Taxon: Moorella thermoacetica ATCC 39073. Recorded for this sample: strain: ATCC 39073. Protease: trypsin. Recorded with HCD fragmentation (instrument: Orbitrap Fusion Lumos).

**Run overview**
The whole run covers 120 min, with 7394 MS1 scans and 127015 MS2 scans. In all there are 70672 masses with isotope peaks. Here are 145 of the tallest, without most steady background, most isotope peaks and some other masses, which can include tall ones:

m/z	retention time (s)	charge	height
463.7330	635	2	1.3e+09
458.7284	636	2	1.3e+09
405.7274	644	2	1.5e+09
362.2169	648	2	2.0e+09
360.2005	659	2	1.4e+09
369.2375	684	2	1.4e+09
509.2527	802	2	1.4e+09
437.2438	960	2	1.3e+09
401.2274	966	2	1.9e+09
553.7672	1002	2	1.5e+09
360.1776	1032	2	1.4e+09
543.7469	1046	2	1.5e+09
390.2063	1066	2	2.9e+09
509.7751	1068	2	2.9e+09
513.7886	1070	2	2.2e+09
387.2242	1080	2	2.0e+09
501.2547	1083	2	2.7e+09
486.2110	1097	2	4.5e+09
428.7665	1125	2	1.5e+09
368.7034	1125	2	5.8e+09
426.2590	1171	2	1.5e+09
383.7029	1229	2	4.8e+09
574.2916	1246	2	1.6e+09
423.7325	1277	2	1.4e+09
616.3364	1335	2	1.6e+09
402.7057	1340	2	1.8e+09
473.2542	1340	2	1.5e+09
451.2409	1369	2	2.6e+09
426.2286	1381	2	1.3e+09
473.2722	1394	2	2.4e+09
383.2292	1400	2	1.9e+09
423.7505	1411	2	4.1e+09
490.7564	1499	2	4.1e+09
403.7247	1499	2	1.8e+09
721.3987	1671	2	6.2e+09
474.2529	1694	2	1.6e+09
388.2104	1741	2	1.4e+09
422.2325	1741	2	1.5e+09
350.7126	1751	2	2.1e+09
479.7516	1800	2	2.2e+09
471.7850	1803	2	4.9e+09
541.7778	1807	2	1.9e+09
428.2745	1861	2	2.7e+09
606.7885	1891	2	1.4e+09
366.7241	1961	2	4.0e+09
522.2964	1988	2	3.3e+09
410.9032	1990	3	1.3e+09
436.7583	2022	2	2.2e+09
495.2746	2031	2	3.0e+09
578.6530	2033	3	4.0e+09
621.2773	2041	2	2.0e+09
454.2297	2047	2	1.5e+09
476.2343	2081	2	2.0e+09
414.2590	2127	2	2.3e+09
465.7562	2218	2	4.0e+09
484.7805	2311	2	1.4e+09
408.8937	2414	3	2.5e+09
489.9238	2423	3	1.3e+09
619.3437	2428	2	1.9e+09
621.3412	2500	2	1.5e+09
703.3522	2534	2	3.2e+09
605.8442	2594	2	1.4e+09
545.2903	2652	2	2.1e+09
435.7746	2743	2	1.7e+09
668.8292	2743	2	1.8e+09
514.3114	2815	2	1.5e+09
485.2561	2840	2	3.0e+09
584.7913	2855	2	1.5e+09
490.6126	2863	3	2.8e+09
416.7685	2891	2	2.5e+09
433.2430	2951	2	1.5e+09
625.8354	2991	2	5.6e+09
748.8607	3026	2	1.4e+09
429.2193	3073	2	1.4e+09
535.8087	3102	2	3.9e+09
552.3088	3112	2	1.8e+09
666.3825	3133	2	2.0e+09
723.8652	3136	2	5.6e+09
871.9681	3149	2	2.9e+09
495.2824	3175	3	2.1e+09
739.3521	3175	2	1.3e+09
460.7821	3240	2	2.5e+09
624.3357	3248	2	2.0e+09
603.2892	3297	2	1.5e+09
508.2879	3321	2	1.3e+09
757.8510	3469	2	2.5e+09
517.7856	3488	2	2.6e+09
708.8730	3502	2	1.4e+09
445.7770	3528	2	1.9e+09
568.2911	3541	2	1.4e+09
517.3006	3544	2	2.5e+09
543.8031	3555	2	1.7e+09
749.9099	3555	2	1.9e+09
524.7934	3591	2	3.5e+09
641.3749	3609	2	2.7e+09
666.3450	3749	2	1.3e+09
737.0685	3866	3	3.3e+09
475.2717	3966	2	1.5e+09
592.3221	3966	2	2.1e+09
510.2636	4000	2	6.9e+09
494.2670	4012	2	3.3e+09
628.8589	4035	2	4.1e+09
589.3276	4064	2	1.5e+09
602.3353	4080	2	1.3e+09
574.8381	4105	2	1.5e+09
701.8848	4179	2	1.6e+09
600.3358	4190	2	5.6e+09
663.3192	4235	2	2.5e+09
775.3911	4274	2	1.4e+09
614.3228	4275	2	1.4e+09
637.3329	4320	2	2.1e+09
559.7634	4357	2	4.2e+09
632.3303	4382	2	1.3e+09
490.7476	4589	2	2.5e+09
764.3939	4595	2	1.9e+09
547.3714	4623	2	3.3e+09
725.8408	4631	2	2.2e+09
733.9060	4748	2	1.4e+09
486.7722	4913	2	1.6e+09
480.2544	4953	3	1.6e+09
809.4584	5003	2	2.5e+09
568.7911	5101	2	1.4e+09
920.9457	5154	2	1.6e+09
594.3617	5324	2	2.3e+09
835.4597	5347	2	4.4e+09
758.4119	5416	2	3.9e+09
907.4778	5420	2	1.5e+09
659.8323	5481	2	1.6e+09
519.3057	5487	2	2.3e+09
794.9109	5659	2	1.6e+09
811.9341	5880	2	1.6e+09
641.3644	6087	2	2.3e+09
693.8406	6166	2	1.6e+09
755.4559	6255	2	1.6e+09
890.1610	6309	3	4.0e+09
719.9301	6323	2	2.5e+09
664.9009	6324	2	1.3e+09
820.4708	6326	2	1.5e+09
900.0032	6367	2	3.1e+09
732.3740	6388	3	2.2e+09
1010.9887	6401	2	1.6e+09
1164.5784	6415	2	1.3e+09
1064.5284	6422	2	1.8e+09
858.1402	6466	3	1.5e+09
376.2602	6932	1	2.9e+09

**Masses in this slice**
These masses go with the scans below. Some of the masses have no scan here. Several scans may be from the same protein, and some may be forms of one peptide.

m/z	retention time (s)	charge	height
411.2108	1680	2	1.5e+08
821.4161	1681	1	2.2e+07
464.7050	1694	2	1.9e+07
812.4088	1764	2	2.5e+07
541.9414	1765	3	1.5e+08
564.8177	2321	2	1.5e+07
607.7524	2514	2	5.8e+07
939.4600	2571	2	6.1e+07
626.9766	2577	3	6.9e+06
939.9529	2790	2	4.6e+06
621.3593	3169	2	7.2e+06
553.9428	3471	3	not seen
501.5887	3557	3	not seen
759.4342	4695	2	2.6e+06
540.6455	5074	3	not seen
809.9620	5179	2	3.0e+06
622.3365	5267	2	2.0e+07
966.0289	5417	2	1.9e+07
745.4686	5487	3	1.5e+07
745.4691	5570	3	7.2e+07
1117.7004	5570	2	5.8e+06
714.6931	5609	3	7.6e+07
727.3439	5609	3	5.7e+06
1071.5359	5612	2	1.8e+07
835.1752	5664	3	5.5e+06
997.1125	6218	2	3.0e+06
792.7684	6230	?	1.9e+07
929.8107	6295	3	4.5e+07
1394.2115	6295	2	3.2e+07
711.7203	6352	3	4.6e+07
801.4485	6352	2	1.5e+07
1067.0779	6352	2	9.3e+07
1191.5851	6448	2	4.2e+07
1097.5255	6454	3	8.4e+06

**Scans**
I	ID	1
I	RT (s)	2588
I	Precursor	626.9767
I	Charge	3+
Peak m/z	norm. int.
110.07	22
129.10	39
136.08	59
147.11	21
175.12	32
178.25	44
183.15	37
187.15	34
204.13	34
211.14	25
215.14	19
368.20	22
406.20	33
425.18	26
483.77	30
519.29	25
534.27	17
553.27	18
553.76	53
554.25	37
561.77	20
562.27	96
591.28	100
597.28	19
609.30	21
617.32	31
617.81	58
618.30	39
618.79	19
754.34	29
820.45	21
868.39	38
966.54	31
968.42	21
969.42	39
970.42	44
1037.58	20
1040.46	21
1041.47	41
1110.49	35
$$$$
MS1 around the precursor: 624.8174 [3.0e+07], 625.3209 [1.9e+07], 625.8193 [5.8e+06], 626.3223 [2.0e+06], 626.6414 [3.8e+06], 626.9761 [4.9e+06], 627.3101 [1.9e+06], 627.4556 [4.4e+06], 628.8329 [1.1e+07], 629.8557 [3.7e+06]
Peak assignments:
- y1 +R, 175.12
- y4 +GSS, 406.20
- y5 +Q, 534.27
- y6 +G, 591.28
- y7 +Y, 754.34
- y8 +N, 868.39
- y11 +GGQ, 1110.49
- b5-H2O, 425.18
- immonium Y, 136.08
Shortlist: {"EAGQGIIVGGQNYGQGSSR selected as M+1": 0.90}
Source protein: Aconitase (Moth_1882, Q2RHA7)

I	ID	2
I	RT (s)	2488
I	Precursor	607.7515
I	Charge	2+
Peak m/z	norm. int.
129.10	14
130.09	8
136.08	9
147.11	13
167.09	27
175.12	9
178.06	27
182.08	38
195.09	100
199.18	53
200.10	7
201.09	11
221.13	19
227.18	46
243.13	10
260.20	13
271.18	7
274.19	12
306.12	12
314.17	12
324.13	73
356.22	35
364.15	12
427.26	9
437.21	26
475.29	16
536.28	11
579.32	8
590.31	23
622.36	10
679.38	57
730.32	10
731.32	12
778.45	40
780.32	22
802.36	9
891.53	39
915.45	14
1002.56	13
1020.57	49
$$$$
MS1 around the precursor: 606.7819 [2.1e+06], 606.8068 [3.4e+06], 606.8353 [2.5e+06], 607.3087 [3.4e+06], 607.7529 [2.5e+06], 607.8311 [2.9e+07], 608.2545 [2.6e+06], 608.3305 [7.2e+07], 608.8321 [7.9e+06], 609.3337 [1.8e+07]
Peak assignments:
- y1 +R, 175.12
- y6, 780.32
- a2, 221.13
- immonium Y, 136.08
Shortlist: {"TFADPDDYDR": 0.40}
Source protein: Aconitase (Moth_1882, Q2RHA7), if the peptide is right

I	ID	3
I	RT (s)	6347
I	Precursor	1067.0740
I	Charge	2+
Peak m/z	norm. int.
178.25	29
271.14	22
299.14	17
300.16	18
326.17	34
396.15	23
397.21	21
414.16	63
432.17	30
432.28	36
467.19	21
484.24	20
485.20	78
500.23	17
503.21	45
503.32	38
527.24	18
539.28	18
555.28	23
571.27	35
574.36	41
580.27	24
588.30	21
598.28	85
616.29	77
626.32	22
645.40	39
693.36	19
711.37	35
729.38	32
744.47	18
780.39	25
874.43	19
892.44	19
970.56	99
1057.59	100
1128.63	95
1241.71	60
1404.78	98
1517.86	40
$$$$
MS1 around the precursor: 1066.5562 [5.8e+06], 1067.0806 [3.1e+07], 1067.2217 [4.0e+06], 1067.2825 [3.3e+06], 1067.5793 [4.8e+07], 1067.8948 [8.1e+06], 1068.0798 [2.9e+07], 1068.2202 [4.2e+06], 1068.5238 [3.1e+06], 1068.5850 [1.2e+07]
Peak assignments:
- y4, 432.28
- y5 +A, 503.32
- y6 +A, 574.36
- y7 +A, 645.40
- y8 +V, 744.47
- y10 +PE, 970.56
- y11 +S, 1057.59
- y12 +A, 1128.63
- y13 +L, 1241.71
- y14 +Y, 1404.78
- y15 +I, 1517.86
- b5, 432.17
- b6 +A, 503.21
- b7 +L, 616.29
- b8 +I, 729.38
- b9 +Y, 892.44
- b4-H2O, 299.14
- b5-H2O, 414.16
- b6-H2O, 485.20
- b7-H2O, 598.28
- b8-H2O, 711.37
- b9-H2O, 874.43
- a7, 588.30
- internal DAL, 300.16
- internal PEV, 326.17
- internal PEVA, 397.21
- internal PEVAAA, 539.28
Shortlist: {"SGTADALIYLASPEVAAATALK": 0.99}
Source protein: Aconitase (Moth_1882, Q2RHA7)

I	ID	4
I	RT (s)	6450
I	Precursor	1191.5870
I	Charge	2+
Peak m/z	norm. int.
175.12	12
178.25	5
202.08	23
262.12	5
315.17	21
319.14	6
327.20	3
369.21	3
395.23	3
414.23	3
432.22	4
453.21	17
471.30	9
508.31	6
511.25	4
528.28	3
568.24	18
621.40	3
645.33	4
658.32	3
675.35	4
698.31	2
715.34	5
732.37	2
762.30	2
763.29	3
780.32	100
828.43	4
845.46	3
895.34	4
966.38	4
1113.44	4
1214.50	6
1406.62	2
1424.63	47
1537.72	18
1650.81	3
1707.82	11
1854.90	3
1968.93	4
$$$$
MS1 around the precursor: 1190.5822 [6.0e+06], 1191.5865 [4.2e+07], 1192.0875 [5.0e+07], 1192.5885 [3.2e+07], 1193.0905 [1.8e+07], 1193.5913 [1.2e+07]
Peak assignments:
- y1 +R, 175.12
- y3 +YD, 453.21
- y4 +D, 568.24
- y6 +PD, 780.32
- y7 +D, 895.34
- y8 +A, 966.38
- y9 +F, 1113.44
- y10 +T, 1214.50
- y12 +PL, 1424.63
- y13 +L, 1537.72
- y14 +I, 1650.81
- y15 +G, 1707.82
- y16 +F, 1854.90
- y17 +N, 1968.93
- b2 +SN, 202.08
- b3 +L, 315.17
- b4 +V, 414.23
- b5 +N, 528.28
- b6 +F, 675.35
- b7 +G, 732.37
- b8 +I, 845.46
- y6-H2O, 762.30
- y6-NH3, 763.29
- y12-H2O, 1406.62
- b5-NH3, 511.25
- b6-NH3, 658.32
- b7-NH3, 715.34
- b8-NH3, 828.43
- internal NF, 262.12
- internal NFG, 319.14
- internal NLV, 327.20
- internal NFGI, 432.22
- internal PLTFAD, 645.33
Shortlist: {"SNLVNFGILPLTFADPDDYDR": 0.99}
Source protein: Aconitase (Moth_1882, Q2RHA7)

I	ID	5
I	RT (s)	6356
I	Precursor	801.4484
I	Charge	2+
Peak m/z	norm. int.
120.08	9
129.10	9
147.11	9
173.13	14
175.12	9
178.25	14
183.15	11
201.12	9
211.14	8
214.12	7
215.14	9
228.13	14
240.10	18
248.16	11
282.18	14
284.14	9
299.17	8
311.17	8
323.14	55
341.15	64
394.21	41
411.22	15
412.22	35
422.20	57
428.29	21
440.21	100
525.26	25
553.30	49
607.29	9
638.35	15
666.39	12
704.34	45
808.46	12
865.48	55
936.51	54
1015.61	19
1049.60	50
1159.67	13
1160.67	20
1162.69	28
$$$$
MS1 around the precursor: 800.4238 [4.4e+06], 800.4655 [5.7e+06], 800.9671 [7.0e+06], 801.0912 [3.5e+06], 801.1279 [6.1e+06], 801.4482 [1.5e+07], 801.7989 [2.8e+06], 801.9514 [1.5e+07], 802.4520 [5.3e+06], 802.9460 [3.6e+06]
Peak assignments:
- y1 +K, 147.11
- y2 +T, 248.16
- y3 +Y, 411.22
- y4 +N, 525.26
- y5 +L, 638.35
- y7 +GL, 808.46
- y8 +G, 865.48
- y9 +A, 936.51
- y10 +L, 1049.60
- y11 +I, 1162.69
- b2 +[Gln->pyro-Glu]-QQ, 240.10
- b3 +T, 341.15
- b4 +V, 440.21
- b5 +I, 553.30
- y1-H2O, 129.10
- b3-H2O, 323.14
- b4-H2O, 422.20
- internal TV-CO, 173.13
- internal TV, 201.12
- internal LN, 228.13
- internal LAGG, 299.17
Shortlist: {"[Gln->pyro-Glu]-QQTVILAGGLLNYTK": 0.99}
Source protein: Aconitase (Moth_1882, Q2RHA7)

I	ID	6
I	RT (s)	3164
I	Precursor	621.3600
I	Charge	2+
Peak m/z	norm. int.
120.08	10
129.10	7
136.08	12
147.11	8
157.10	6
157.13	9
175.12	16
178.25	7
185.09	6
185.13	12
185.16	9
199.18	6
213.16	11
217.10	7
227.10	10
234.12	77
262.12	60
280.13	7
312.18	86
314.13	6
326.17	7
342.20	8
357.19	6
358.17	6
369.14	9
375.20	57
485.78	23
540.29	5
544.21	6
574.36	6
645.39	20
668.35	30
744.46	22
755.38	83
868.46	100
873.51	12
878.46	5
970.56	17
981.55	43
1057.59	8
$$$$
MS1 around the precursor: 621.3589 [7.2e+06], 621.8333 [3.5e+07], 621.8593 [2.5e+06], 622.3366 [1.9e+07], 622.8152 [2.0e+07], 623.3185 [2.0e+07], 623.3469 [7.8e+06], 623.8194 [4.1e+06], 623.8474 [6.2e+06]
Compared with scan 3, this peptide measures about 891.43 Da lighter. Shared peaks include that scan's y6, y7, y8, y10 and y11.
Peak assignments:
- y1 +K, 147.11
- y6, 574.36
- y7 +A, 645.39
- y8 +V, 744.46
- y9 +E, 873.51
- y10 +P, 970.56
- y10++, 485.78
- y11 +S, 1057.59
- b2 +LA, 185.13
- y1-H2O, 129.10
- a2, 157.13
Shortlist: {"LASPEVAAATALK": 0.99}
Source protein: Aconitase (Moth_1882, Q2RHA7)

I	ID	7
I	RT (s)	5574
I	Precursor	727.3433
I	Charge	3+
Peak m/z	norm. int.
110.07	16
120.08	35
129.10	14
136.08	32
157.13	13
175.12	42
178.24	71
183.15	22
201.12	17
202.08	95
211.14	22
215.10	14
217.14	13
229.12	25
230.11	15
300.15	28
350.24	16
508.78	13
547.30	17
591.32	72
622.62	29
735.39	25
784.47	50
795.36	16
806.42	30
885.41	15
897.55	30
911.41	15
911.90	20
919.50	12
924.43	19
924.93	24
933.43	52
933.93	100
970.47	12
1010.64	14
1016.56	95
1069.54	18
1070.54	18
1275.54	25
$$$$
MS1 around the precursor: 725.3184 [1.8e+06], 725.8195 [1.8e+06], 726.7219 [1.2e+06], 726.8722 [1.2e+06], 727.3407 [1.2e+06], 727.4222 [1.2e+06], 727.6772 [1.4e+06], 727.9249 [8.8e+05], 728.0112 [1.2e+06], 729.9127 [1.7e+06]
Peak assignments:
- y1 +R, 175.12
- y5, 591.32
- y17++, 933.43
- b2 +SN, 202.08
- b15++, 795.36
- y17-H2O++, 924.43
- immonium H, 110.07
- immonium F, 120.08
- y17-H2O++ M+1, 924.93
- y17++ M+1, 933.93
Shortlist: {"SNIPALAEHAFEGVDPTFAR with a calcium ion in place of two protons (+37.947 Da) (unlocalised)": 0.40}
Source protein: Aconitase (Moth_1882, Q2RHA7), if the peptide is right

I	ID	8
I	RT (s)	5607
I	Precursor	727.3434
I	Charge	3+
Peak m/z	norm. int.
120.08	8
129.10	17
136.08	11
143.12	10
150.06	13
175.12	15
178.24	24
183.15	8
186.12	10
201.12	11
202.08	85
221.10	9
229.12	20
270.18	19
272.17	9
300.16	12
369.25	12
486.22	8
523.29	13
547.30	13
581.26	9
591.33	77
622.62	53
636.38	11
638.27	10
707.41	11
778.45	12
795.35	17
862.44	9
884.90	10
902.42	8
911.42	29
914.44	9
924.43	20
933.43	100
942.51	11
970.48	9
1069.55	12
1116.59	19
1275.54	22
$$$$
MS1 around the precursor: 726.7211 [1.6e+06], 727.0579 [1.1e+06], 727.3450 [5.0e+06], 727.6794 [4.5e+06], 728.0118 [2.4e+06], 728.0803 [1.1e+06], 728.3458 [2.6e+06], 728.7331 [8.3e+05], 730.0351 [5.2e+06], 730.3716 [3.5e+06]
Peak assignments:
- y1 +R, 175.12
- y5, 591.33
- y8 +GVD, 862.44
- y16++, 884.90
- y17++ +P, 933.43
- y17+++, 622.62
- b2 +SN, 202.08
- b9++, 486.22
- b15++, 795.35
- y17-H2O++, 924.43
- immonium F, 120.08
Shortlist: {"SNIPALAEHAFEGVDPTFAR plus a potassium ion in place of a proton (+37.956 Da), site not determined": 0.40}
Source protein: Aconitase (Moth_1882, Q2RHA7), if the peptide is right

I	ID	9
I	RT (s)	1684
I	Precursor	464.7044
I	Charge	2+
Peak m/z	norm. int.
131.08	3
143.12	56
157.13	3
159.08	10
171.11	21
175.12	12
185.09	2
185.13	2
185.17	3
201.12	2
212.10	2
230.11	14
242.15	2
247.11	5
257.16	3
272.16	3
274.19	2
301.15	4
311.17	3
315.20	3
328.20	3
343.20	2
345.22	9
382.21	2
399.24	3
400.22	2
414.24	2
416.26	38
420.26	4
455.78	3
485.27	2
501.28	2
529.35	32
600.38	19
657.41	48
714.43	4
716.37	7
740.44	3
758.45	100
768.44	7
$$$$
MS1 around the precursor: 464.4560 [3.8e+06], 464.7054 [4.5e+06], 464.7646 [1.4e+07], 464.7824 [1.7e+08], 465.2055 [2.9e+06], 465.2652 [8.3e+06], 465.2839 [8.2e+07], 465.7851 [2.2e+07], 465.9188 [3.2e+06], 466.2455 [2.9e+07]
Peak assignments: no assignments
Shortlist: none found

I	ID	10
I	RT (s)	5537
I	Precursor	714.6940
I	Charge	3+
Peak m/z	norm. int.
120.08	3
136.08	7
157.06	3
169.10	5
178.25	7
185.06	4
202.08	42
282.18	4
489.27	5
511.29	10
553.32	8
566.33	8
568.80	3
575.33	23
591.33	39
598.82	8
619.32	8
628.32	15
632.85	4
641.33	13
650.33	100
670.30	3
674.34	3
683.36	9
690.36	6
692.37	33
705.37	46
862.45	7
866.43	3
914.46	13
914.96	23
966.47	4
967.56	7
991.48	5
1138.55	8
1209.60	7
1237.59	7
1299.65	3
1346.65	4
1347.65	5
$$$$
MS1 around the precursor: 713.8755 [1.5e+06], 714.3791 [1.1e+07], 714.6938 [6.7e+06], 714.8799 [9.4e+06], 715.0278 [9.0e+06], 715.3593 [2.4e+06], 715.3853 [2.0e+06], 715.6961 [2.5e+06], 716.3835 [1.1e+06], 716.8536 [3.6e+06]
Peak assignments:
- y5, 591.33
- y8 +GVD, 862.45
- y9 +E, 991.48
- y10 +F, 1138.55
- y11 +A, 1209.60
- y12 +H, 1346.65
- y17++, 914.46
- b2 +SN, 202.08
- b2-NH3, 185.06
- b17-H2O++, 866.43
- internal IPA, 282.18
- internal PALAEH, 619.32
- immonium F, 120.08
- y17++ M+1, 914.96
- y12 M+1, 1347.65
Shortlist: {"SNIPALAEHAFEGVDPTFAR": 0.90}
Source protein: Aconitase (Moth_1882, Q2RHA7)

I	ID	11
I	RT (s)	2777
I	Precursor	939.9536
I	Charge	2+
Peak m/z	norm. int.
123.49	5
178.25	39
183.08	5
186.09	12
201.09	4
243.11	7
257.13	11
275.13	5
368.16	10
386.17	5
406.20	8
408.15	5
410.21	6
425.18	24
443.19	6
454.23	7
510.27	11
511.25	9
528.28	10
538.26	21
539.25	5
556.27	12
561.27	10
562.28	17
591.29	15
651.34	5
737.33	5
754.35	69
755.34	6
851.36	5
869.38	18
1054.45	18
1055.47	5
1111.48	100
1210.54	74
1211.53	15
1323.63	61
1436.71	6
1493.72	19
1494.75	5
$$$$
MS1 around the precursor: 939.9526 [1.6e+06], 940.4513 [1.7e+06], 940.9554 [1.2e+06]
Peak assignments:
- y4, 406.20
- y6 +GQ, 591.29
- y7 +Y, 754.35
- y8 +N[Deamidated], 869.38
- y10 +GQ, 1054.45
- y11 +G, 1111.48
- y12 +V, 1210.54
- y13 +I, 1323.63
- y14 +I, 1436.71
- y15 +G, 1493.72
- b2 +EA, 201.09
- b4 +GQ, 386.17
- b5 +G, 443.19
- b6 +I, 556.27
- y7-NH3, 737.33
- y8-H2O, 851.36
- b2-H2O, 183.08
- b4-H2O, 368.16
- b5-H2O, 425.18
- b6-H2O, 538.26
- b6-NH3, 539.25
- b7-H2O, 651.34
- a6, 528.28
- internal GQ, 186.09
- internal GQG, 243.11
- internal AGQ, 257.13
Shortlist: {"EAGQGIIVGGQN[Deamidated]YGQGSSR": 0.99}
Source protein: Aconitase (Moth_1882, Q2RHA7)

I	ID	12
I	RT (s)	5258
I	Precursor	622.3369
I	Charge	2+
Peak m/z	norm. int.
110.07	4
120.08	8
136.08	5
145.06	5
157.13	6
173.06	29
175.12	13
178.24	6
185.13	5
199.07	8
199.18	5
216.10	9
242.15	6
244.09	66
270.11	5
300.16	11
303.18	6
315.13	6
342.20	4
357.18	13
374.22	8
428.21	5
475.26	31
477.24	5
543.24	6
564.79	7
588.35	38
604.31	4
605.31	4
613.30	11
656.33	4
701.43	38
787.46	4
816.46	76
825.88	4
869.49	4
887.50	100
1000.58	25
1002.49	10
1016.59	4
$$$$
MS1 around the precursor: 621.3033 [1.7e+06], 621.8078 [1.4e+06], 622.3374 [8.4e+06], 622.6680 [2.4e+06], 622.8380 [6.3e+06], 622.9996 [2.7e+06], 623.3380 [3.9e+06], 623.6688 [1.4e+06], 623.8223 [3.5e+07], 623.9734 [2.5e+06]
Peak assignments:
- y1 +R, 175.12
- y3 +GA, 303.18
- y4 +A, 374.22
- y5 +T, 475.26
- y6 +I, 588.35
- y7 +L, 701.43
- y8 +D, 816.46
- y9 +A, 887.50
- y10 +L, 1000.58
- b2 +N[Deamidated]G, 173.06
- b3 +A, 244.09
- b4 +L, 357.18
- b5 +A, 428.21
- b6 +D, 543.24
- b7 +L, 656.33
- y9-H2O, 869.49
- a2, 145.06
- a3, 216.10
- internal AL-CO, 157.13
- internal AL, 185.13
- internal GAL, 242.15
- internal LAD, 300.16
- internal DLI, 342.20
Shortlist: {"N[Deamidated]GALADLITAGAR": 0.98}
Source protein: Aconitase (Moth_1882, Q2RHA7)

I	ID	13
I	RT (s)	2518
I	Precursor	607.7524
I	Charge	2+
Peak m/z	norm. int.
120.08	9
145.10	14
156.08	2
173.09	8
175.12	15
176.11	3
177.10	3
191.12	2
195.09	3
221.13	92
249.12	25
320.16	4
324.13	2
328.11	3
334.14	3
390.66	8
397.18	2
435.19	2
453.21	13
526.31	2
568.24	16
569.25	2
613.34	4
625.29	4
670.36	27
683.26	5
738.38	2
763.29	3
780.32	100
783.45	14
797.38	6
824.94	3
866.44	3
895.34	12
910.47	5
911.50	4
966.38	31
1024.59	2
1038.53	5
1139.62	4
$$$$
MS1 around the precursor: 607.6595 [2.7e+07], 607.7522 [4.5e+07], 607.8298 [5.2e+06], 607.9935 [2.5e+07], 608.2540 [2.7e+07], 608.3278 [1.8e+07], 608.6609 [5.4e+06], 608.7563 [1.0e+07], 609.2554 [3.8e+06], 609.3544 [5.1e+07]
Relative to scan 4, the neutral mass is about 1167.67 Da lighter. Recurring here: that scan's y1, y3, y4, y6, y7 and y8.
Peak assignments:
- y1 +R, 175.12
- y3 +YD, 453.21
- y4 +D, 568.24
- y5 +D, 683.26
- y6 +P, 780.32
- y6++, 390.66
- y7 +D, 895.34
- y8 +A, 966.38
- b2 +TF, 249.12
- b3 +A, 320.16
- b4 +D, 435.19
- y6-NH3, 763.29
- a2, 221.13
- internal DPD, 328.11
- internal FAD, 334.14
- immonium F, 120.08
Shortlist: {"TFADPDDYDR": 0.99}
Source protein: Aconitase (Moth_1882, Q2RHA7)

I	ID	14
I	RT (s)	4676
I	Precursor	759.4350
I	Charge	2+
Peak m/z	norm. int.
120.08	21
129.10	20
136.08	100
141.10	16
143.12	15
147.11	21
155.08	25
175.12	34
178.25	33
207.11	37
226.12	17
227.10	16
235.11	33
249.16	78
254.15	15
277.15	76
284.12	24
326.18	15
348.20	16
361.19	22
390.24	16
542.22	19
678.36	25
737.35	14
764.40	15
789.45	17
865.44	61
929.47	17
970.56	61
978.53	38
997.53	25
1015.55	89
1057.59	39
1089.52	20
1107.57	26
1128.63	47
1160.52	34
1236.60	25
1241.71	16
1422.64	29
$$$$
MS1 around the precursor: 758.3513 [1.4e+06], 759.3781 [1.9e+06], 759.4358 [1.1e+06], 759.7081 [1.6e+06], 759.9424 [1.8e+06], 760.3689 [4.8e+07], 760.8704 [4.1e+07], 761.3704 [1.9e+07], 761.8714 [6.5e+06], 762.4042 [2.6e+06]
Against scan 6, this peptide measures about 276.15 Da heavier. Recurring here: that scan's y1, y10 and y11.
Peak assignments:
- y1 +K, 147.11
- y10, 970.56
- y11 +S, 1057.59
- y12 +A, 1128.63
- y13 +L, 1241.71
- b2 +IY, 277.15
- b3 +L, 390.24
- b10, 1015.55
- y1-H2O, 129.10
- b10-H2O, 997.53
- a2, 249.16
- internal PE, 227.10
- internal YLA, 348.20
- immonium Y, 136.08
Shortlist: {"IYLASPEVAAATALK": 0.90}
Source protein: Aconitase (Moth_1882, Q2RHA7)

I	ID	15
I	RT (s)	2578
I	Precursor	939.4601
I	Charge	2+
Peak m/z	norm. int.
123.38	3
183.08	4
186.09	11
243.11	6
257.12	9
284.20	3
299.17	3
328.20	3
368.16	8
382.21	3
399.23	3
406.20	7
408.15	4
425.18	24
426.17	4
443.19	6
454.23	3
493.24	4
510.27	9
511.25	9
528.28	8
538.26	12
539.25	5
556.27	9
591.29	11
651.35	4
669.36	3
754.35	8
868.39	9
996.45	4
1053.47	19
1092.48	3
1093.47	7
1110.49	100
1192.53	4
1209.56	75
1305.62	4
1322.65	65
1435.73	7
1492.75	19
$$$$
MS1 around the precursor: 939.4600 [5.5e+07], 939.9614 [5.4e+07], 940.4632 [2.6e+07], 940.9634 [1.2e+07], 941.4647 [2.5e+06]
Relative to scan 11, the neutral mass is about 0.99 Da lighter. The peaks in common include scan 11's b5, b6, y4, y6 and y7. Shifted by that mass: that scan's y8 to 868.39, y10 to 1053.47, y11 to 1110.49, y12 to 1209.56, y13 to 1322.65.
Peak assignments:
- y4, 406.20
- y6 +GQ, 591.29
- y7 +Y, 754.35
- y8 +N, 868.39
- y9 +Q, 996.45
- y10 +G, 1053.47
- y11 +G, 1110.49
- y12 +V, 1209.56
- y13 +I, 1322.65
- y14 +I, 1435.73
- y15 +G, 1492.75
- b5, 443.19
- b6 +I, 556.27
- b7 +I, 669.36
- y11-H2O, 1092.48
- y11-NH3, 1093.47
- y12-NH3, 1192.53
- y13-NH3, 1305.62
- b2-H2O, 183.08
- b4-H2O, 368.16
- b5-H2O, 425.18
- b5-NH3, 426.17
- b6-H2O, 538.26
- b6-NH3, 539.25
- b7-H2O, 651.35
- a6, 528.28
- internal GQ, 186.09
- internal QN, 243.11
- internal AGQ, 257.12
- internal GII, 284.20
- internal QGI, 299.17
Shortlist: {"EAGQGIIVGGQNYGQGSSR": 0.99}
Source protein: Aconitase (Moth_1882, Q2RHA7)

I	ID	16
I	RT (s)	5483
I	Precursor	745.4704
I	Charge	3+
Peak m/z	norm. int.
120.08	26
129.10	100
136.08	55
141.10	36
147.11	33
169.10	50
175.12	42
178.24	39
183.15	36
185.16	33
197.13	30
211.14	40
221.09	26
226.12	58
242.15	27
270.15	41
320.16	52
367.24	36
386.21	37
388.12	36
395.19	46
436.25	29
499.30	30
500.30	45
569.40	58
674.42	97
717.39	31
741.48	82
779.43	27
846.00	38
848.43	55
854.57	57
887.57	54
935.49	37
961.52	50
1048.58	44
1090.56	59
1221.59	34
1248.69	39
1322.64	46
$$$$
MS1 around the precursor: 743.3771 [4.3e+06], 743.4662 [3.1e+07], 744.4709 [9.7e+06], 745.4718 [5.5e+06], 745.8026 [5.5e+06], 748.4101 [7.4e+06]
Peak assignments:
- y1 +K, 147.11
- y5, 569.40
- y7 +TA, 741.48
- y8 +I, 854.57
- y13++, 674.42
- b8, 887.57
- y1-H2O, 129.10
- internal TAP, 270.15
- internal PPAE, 395.19
- internal PLPQ, 436.25
Shortlist: {"IKPLPLPQPPAEVITAPVLLK": 0.90}
Source protein: Aconitase (Moth_1882, Q2RHA7)

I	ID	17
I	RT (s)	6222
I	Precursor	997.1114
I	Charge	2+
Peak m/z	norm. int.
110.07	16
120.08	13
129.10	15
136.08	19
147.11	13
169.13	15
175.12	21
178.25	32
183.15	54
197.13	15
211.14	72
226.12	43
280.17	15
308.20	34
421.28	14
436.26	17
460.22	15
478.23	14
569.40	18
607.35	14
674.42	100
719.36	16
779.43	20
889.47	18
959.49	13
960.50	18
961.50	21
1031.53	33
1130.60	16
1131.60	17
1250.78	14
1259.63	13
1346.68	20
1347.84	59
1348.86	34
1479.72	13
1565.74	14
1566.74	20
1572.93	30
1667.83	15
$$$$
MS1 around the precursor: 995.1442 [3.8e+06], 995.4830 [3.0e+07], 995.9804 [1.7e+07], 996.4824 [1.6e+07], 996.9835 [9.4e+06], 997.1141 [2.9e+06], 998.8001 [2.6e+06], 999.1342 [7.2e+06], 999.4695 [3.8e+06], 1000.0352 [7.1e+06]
Compared with scan 16, the neutral mass is about 241.18 Da lighter. The peaks in common include that scan's y1, y5 and y13++.
Peak assignments:
- y1 +K, 147.11
- y5, 569.40
- y12, 1250.78
- y13 +P, 1347.84
- y13++, 674.42
- y15 +PQ, 1572.93
- b2 +PL, 211.14
- b3 +P, 308.20
- b4 +L, 421.28
- y1-H2O, 129.10
- a2, 183.15
- internal PV-CO, 169.13
- internal PV, 197.13
- internal PQ, 226.12
- internal PLPQ, 436.26
- internal PPAEVI, 607.35
Shortlist: {"PLPLPQPPAEVITAPVLLK": 0.90}
Source protein: Aconitase (Moth_1882, Q2RHA7)

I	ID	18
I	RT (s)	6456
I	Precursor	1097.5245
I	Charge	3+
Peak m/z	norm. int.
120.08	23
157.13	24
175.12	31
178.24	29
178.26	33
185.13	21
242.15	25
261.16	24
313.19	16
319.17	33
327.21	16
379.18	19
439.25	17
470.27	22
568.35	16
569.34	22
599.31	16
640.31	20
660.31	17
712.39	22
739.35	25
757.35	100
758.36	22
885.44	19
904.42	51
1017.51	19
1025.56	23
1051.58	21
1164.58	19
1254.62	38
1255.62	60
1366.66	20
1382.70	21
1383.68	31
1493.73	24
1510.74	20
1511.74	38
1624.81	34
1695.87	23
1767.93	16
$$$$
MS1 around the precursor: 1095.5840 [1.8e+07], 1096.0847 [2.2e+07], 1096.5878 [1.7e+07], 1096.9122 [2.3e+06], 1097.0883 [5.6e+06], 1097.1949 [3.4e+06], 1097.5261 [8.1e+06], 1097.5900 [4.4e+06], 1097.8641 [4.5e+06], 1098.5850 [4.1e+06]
Peak assignments:
- y1 +R, 175.12
- y3 +GS, 319.17
- y6 +PED, 660.31
- y7 +P, 757.35
- y7++, 379.18
- y8 +F, 904.42
- y9 +I, 1017.51
- y10 +F, 1164.58
- y25++, 1382.70
- b10, 1051.58
- b14, 1511.74
- y7-H2O, 739.35
- b14-H2O, 1493.73
- internal PIEV, 439.25
- immonium F, 120.08
Shortlist: {"ELGEPIEVALPESFPVDDGMFIFPPEDGSR selected as M+1": 0.90}
Source protein: Aconitase (Moth_1882, Q2RHA7)

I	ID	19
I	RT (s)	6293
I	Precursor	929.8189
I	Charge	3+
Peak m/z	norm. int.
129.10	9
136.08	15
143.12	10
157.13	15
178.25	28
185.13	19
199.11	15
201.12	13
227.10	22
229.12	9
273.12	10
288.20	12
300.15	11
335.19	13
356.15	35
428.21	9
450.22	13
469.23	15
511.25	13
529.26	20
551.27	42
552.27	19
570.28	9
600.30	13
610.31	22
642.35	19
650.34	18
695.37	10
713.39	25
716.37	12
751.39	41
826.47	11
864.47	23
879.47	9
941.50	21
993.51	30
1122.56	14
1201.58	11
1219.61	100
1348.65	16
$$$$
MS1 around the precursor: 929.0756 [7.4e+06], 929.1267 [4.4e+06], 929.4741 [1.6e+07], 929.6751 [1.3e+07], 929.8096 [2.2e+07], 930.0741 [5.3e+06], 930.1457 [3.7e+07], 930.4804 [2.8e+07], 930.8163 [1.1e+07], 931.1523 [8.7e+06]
Peak assignments:
- y3 +TSK, 335.19
- y4 +D, 450.22
- y5 +T, 551.27
- y6 +V, 650.34
- y7 +T, 751.39
- y8 +I, 864.47
- y9 +E, 993.51
- y10 +E, 1122.56
- y11 +P, 1219.61
- y11++, 610.31
- y12 +E, 1348.65
- b2 +IA, 185.13
- b5 +AGD, 428.21
- b6 +T, 529.26
- b7 +L, 642.35
- b8 +A, 713.39
- b9 +I, 826.47
- b10 +D, 941.50
- y1-H2O, 129.10
- b6-H2O, 511.25
- b8-H2O, 695.37
- a2, 157.13
- internal EP-CO, 199.11
- internal LS, 201.12
- internal EP, 227.10
- internal ID, 229.12
- internal SQG, 273.12
- internal AID, 300.15
- internal EPE, 356.15
- internal LEPE, 469.23
- internal PEEIT, 570.28
Shortlist: {"IAAGDTLAIDLSQGLEPEEITVTDTSK": 0.90}
Source protein: Aconitase (Moth_1882, Q2RHA7)

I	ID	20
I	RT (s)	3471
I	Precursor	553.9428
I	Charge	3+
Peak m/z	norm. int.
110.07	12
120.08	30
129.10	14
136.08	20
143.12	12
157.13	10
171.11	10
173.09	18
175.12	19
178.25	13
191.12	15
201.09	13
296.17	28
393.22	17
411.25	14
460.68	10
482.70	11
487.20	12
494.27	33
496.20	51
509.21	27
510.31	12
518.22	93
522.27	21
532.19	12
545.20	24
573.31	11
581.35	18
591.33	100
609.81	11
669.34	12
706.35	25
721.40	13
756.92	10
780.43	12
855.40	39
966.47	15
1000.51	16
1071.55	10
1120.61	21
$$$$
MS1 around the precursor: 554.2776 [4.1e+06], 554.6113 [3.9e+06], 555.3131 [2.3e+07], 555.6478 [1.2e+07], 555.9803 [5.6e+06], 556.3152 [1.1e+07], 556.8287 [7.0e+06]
Peak assignments:
- y1 +R, 175.12
- y3 +FA, 393.22
- y4 +T, 494.27
- y5 +P, 591.33
- y5++, 296.17
- y6 +D, 706.35
- b5, 522.27
- b6 +F, 669.34
- b8 +EG, 855.40
- y5-H2O, 573.31
- a2, 157.13
- internal AE-CO, 173.09
- internal AE, 201.09
- immonium H, 110.07
- immonium F, 120.08
Shortlist: {"LAEHAFEGVDPTFAR": 0.99}
Source protein: Aconitase (Moth_1882, Q2RHA7)

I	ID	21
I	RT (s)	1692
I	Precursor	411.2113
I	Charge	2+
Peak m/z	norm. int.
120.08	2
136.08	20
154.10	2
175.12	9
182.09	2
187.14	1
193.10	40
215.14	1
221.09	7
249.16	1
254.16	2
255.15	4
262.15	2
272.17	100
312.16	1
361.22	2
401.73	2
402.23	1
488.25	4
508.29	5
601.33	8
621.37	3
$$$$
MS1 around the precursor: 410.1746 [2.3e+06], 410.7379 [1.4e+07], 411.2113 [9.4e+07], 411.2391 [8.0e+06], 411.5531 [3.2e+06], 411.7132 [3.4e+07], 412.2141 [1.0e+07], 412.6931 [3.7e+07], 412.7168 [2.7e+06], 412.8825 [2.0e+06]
Peak assignments:
- y1 +R, 175.12
- y2 +P, 272.17
- y4 +TD, 488.25
- y5 +L, 601.33
- b2 +GY, 221.09
- y2-H2O, 254.16
- y2-NH3, 255.15
- a2, 193.10
- internal LT-CO, 187.14
- internal LT, 215.14
- immonium Y, 136.08
Shortlist: {"GYLTDPR": 0.98}
Source protein: Aconitase (Moth_1882, Q2RHA7)

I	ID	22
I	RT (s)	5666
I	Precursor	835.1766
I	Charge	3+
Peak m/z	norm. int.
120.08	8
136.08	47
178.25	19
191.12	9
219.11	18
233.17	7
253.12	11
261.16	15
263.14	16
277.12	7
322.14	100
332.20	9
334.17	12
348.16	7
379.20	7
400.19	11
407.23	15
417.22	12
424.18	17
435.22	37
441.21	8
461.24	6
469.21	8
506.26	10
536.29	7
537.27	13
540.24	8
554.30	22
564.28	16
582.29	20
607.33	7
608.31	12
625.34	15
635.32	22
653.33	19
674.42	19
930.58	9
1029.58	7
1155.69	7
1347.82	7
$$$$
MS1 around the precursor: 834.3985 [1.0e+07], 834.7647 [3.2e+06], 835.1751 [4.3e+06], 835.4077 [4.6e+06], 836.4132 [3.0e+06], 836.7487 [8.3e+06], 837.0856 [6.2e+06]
Peak assignments: no assignments
Shortlist: none found

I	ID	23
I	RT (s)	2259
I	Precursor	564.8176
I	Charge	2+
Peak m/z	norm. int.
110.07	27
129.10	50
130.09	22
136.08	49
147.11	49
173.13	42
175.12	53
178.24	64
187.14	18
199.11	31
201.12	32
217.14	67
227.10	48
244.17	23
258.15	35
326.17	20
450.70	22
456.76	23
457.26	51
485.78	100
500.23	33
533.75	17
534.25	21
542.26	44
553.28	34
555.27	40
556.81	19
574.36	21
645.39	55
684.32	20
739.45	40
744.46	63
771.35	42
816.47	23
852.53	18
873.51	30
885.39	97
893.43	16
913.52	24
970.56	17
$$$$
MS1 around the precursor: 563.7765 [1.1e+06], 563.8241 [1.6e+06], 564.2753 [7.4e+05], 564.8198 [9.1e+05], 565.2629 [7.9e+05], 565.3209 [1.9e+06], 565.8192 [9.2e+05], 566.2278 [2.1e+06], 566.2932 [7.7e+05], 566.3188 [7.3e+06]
Against scan 6, this peptide measures about 113.08 Da lighter. Recurring here: that scan's y1, y6, y7, y8, y9, y10 and y10++.
Peak assignments:
- y1 +K, 147.11
- y6, 574.36
- y7 +A, 645.39
- y8 +V, 744.46
- y9 +E, 873.51
- y10 +P, 970.56
- y10++, 485.78
- b6, 555.27
- y1-H2O, 129.10
- y1-NH3, 130.09
- internal PEV, 326.17
Shortlist: {"ASPEVAAATALK": 0.99}
Source protein: Aconitase (Moth_1882, Q2RHA7)

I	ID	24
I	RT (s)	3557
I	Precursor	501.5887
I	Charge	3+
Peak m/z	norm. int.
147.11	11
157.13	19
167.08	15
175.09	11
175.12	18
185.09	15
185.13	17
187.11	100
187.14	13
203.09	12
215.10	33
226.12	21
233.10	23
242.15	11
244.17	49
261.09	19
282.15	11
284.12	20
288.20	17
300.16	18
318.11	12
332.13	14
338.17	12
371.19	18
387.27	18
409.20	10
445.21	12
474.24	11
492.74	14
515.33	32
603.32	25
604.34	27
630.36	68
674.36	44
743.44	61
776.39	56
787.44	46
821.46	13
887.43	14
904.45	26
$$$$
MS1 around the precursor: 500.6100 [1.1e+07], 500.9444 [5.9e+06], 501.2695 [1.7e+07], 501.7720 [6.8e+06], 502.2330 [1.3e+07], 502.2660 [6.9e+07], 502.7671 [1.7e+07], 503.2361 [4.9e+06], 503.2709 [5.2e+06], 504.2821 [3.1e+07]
Peak assignments:
- y1 +K, 147.11
- y7, 821.46
Shortlist: {"EHAALC[Carbamidomethyl]PMYLGIK": 0.60}
Source protein: Aconitase (Moth_1882, Q2RHA7), if the peptide is right
Looks chimeric with: EMLDQVLR (2+, m/z 502.27): y1 175.12, b2 261.09, y2 288.20, y3 387.27, y4 515.33, y5 630.36, y6 743.44

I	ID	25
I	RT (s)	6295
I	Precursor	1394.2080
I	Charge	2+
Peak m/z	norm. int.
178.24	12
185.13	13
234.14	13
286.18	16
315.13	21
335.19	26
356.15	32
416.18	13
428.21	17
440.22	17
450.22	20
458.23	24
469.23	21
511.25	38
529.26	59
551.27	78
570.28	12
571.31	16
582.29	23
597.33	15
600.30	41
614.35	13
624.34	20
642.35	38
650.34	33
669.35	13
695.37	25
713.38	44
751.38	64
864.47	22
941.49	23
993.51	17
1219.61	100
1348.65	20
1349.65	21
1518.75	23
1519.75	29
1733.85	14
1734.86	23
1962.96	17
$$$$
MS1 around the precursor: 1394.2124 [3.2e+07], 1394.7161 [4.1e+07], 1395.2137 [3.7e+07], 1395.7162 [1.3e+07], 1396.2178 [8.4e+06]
The same neutral mass as scan 19, at another charge and at about the same time. The peaks in common include that scan's y4, y5, y6, y7, y8, y9, y11 and y12.
Peak assignments:
- y2 +SK, 234.14
- y3 +T, 335.19
- y4 +D, 450.22
- y5 +T, 551.27
- y6 +V, 650.34
- y7 +T, 751.38
- y8 +I, 864.47
- y9 +E, 993.51
- y11 +PE, 1219.61
- y12 +E, 1348.65
- y14 +GL, 1518.75
- y16 +SQ, 1733.85
- b2 +IA, 185.13
- b5 +AGD, 428.21
- b6 +T, 529.26
- b7 +L, 642.35
- b8 +A, 713.38
- b10 +ID, 941.49
- b6-H2O, 511.25
- b7-H2O, 624.34
- b8-H2O, 695.37
- a7, 614.35
- internal TLA, 286.18
- internal AAGD, 315.13
- internal EPE, 356.15
- internal LEPE, 469.23
- internal PEEIT, 570.28
- internal PEEITV, 669.35
- y12 M+1, 1349.65
- y14 M+1, 1519.75
- y16 M+1, 1734.86
Shortlist: {"IAAGDTLAIDLSQGLEPEEITVTDTSK": 0.99}
Source protein: Aconitase (Moth_1882, Q2RHA7)

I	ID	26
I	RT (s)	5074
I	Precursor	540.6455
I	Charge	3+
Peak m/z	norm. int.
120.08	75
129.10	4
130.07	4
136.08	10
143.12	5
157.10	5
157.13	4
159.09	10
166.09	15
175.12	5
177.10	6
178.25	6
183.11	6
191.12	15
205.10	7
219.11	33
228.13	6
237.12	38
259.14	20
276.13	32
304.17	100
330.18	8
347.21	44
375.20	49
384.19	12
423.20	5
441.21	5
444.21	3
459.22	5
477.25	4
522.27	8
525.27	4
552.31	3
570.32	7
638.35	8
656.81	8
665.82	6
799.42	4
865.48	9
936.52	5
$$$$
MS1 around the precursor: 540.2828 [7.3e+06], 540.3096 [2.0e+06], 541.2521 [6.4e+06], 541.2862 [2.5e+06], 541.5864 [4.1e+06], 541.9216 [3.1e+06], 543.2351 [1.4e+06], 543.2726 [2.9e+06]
Peak assignments:
- y4, 525.27
- y5 +L, 638.35
- y8 +GGL, 865.48
- y9 +A, 936.52
- b5, 570.32
- y1-H2O, 129.10
- b5-H2O, 552.31
- a3, 330.18
- immonium Y, 136.08
Shortlist: {"QQTVILAGGLLNYTK selected as M+1": 0.70}
Source protein: Aconitase (Moth_1882, Q2RHA7), if the peptide is right

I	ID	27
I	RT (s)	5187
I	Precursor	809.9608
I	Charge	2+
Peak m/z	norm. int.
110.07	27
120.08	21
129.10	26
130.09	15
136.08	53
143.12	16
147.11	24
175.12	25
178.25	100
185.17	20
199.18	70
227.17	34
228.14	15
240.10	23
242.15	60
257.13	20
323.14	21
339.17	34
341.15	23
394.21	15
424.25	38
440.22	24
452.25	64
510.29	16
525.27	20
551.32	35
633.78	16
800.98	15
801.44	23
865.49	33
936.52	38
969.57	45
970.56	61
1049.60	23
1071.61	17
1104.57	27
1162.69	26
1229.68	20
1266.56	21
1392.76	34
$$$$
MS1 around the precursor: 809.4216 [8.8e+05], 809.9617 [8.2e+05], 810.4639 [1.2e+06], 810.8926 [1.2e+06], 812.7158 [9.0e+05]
Compared with scan 5, the neutral mass is about 17.02 Da heavier. Shared peaks include that scan's y1, y4, y8, y9, y10 and y11. Shifted by that mass: that scan's b2 to 257.13.
Peak assignments:
- y1 +K, 147.11
- y4 +NYT, 525.27
- y8, 865.49
- y9 +A, 936.52
- y10 +L, 1049.60
- y11 +I, 1162.69
- b2 +QQ, 257.13
- y1-H2O, 129.10
- y1-NH3, 130.09
- b2-NH3, 240.10
- b3-NH3, 341.15
- b4-NH3, 440.22
- p-H2O++, 800.98
- p-NH3++, 801.44
- internal GGL, 228.14
- internal LAG, 242.15
- immonium Y, 136.08
Shortlist: {"QQTVILAGGLLNYTK": 0.99}
Source protein: Aconitase (Moth_1882, Q2RHA7)

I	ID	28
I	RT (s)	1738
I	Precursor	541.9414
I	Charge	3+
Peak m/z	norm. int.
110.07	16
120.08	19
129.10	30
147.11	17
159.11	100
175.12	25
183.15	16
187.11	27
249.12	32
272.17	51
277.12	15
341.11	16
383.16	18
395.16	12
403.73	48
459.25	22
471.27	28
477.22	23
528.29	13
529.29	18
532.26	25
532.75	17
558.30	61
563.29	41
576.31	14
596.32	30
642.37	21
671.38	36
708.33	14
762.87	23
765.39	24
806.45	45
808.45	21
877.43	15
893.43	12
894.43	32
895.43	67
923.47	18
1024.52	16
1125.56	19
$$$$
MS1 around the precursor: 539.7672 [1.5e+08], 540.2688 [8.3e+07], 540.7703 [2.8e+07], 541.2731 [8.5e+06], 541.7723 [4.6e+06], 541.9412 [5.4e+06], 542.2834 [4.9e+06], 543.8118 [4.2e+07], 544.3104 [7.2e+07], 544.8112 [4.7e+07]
Peak assignments:
- y1 +R, 175.12
- y5, 471.27
- y6 +S, 558.30
- y7 +I, 671.38
- y8 +H, 808.45
- y9 +D, 923.47
- y10 +T, 1024.52
- y11 +T, 1125.56
- y11++, 563.29
- y15++, 762.87
- b9++, 477.22
- a2, 129.10
- immonium H, 110.07
Shortlist: {"VGDNITTDHISPAGAR": 0.99}
Source protein: Aconitase (Moth_1882, Q2RHA7)

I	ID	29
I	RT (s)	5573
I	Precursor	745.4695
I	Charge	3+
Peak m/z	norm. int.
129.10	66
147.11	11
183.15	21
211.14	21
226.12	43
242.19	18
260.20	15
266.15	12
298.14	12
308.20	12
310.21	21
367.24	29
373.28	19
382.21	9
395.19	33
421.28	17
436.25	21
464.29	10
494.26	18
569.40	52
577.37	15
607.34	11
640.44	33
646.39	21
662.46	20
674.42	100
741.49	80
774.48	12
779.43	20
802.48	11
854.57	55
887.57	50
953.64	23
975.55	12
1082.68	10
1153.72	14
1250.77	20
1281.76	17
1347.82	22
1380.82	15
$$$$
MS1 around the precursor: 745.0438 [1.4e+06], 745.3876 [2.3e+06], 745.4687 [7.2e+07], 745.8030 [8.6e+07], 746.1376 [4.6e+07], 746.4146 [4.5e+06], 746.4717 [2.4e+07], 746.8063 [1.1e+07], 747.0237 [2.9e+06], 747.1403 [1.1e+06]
The same precursor as scan 16, but 2 min later. Recurring here: that scan's b8, y1, y5, y7, y8 and y13++.
Peak assignments:
- y1 +K, 147.11
- y2 +L, 260.20
- y3 +L, 373.28
- y5 +PV, 569.40
- y6 +A, 640.44
- y7 +T, 741.49
- y8 +I, 854.57
- y9 +V, 953.64
- y10 +E, 1082.68
- y11 +A, 1153.72
- y11++, 577.37
- y12 +P, 1250.77
- y13 +P, 1347.82
- y13++, 674.42
- b2 +IK, 242.19
- b6, 662.46
- b8 +PQ, 887.57
- b12, 1281.76
- b13 +V, 1380.82
- y1-H2O, 129.10
- internal PL-CO, 183.15
- internal PL, 211.14
- internal PQ, 226.12
- internal PPA, 266.15
- internal PAE, 298.14
- internal PLP, 308.20
- internal PVL, 310.21
- internal PPAE, 395.19
- internal PLPL, 421.28
- internal PLPQ, 436.25
- internal PPAEV, 494.26
- internal PPAEVI, 607.34
- internal PLPLPQ, 646.39
Shortlist: {"IKPLPLPQPPAEVITAPVLLK": 0.99}
Source protein: Aconitase (Moth_1882, Q2RHA7)

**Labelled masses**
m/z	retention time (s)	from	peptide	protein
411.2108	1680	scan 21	GYLTDPR	Aconitase (Q2RHA7)
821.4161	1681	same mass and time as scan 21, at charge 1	GYLTDPR	Aconitase (Q2RHA7)
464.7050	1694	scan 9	unknown	-
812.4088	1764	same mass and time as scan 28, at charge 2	VGDNITTDHISPAGAR	Aconitase (Q2RHA7)
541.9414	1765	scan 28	VGDNITTDHISPAGAR	Aconitase (Q2RHA7)
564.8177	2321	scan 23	ASPEVAAATALK	Aconitase (Q2RHA7)
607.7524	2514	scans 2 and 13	TFADPDDYDR	Aconitase (Q2RHA7)
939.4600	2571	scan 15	EAGQGIIVGGQNYGQGSSR	Aconitase (Q2RHA7)
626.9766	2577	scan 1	EAGQGIIVGGQNYGQGSSR selected as M+1	Aconitase (Q2RHA7)
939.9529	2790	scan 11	EAGQGIIVGGQN[Deamidated]YGQGSSR	Aconitase (Q2RHA7)
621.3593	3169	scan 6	LASPEVAAATALK	Aconitase (Q2RHA7)
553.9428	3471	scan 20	LAEHAFEGVDPTFAR	Aconitase (Q2RHA7)
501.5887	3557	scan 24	EHAALC[Carbamidomethyl]PMYLGIK (uncertain)	Aconitase (Q2RHA7), if the peptide is right
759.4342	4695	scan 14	IYLASPEVAAATALK	Aconitase (Q2RHA7)
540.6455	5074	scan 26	QQTVILAGGLLNYTK selected as M+1 (uncertain)	Aconitase (Q2RHA7), if the peptide is right
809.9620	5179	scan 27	QQTVILAGGLLNYTK	Aconitase (Q2RHA7)
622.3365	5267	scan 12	N[Deamidated]GALADLITAGAR	Aconitase (Q2RHA7)
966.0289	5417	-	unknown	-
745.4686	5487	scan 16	IKPLPLPQPPAEVITAPVLLK	Aconitase (Q2RHA7)
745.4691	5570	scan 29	IKPLPLPQPPAEVITAPVLLK	Aconitase (Q2RHA7)
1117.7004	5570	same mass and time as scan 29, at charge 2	IKPLPLPQPPAEVITAPVLLK	Aconitase (Q2RHA7)
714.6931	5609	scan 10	SNIPALAEHAFEGVDPTFAR	Aconitase (Q2RHA7)
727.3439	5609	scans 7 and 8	SNIPALAEHAFEGVDPTFAR with a potassium ion in place of a proton (+37.956 Da) (unlocalised) (only a guess)	Aconitase (Q2RHA7), if the peptide is right
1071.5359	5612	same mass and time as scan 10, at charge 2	SNIPALAEHAFEGVDPTFAR	Aconitase (Q2RHA7)
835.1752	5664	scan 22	unknown	-
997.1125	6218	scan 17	PLPLPQPPAEVITAPVLLK	Aconitase (Q2RHA7)
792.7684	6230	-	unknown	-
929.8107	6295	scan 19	IAAGDTLAIDLSQGLEPEEITVTDTSK	Aconitase (Q2RHA7)
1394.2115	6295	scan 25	IAAGDTLAIDLSQGLEPEEITVTDTSK	Aconitase (Q2RHA7)
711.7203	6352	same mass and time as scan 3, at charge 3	SGTADALIYLASPEVAAATALK	Aconitase (Q2RHA7)
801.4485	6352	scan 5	[Gln->pyro-Glu]-QQTVILAGGLLNYTK	Aconitase (Q2RHA7)
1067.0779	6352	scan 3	SGTADALIYLASPEVAAATALK	Aconitase (Q2RHA7)
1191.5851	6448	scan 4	SNLVNFGILPLTFADPDDYDR	Aconitase (Q2RHA7)
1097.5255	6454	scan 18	ELGEPIEVALPESFPVDDGMFIFPPEDGSR selected as M+1	Aconitase (Q2RHA7)

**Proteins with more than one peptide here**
- Scans 1, 3, 4, 5, 6, 10, 11, 12, 13, 14, 15, 16, 17, 18, 19, 20, 21, 23, 25, 27, 28 and 29: 17 peptides of Aconitase (Moth_1882, Q2RHA7). These scans cover residues 339-351, 385-443, 452-488, 494-513, 517-535, 561-608 and 622-636 of its 641 residues. Scans 2, 7, 8, 24 and 26 may belong here too.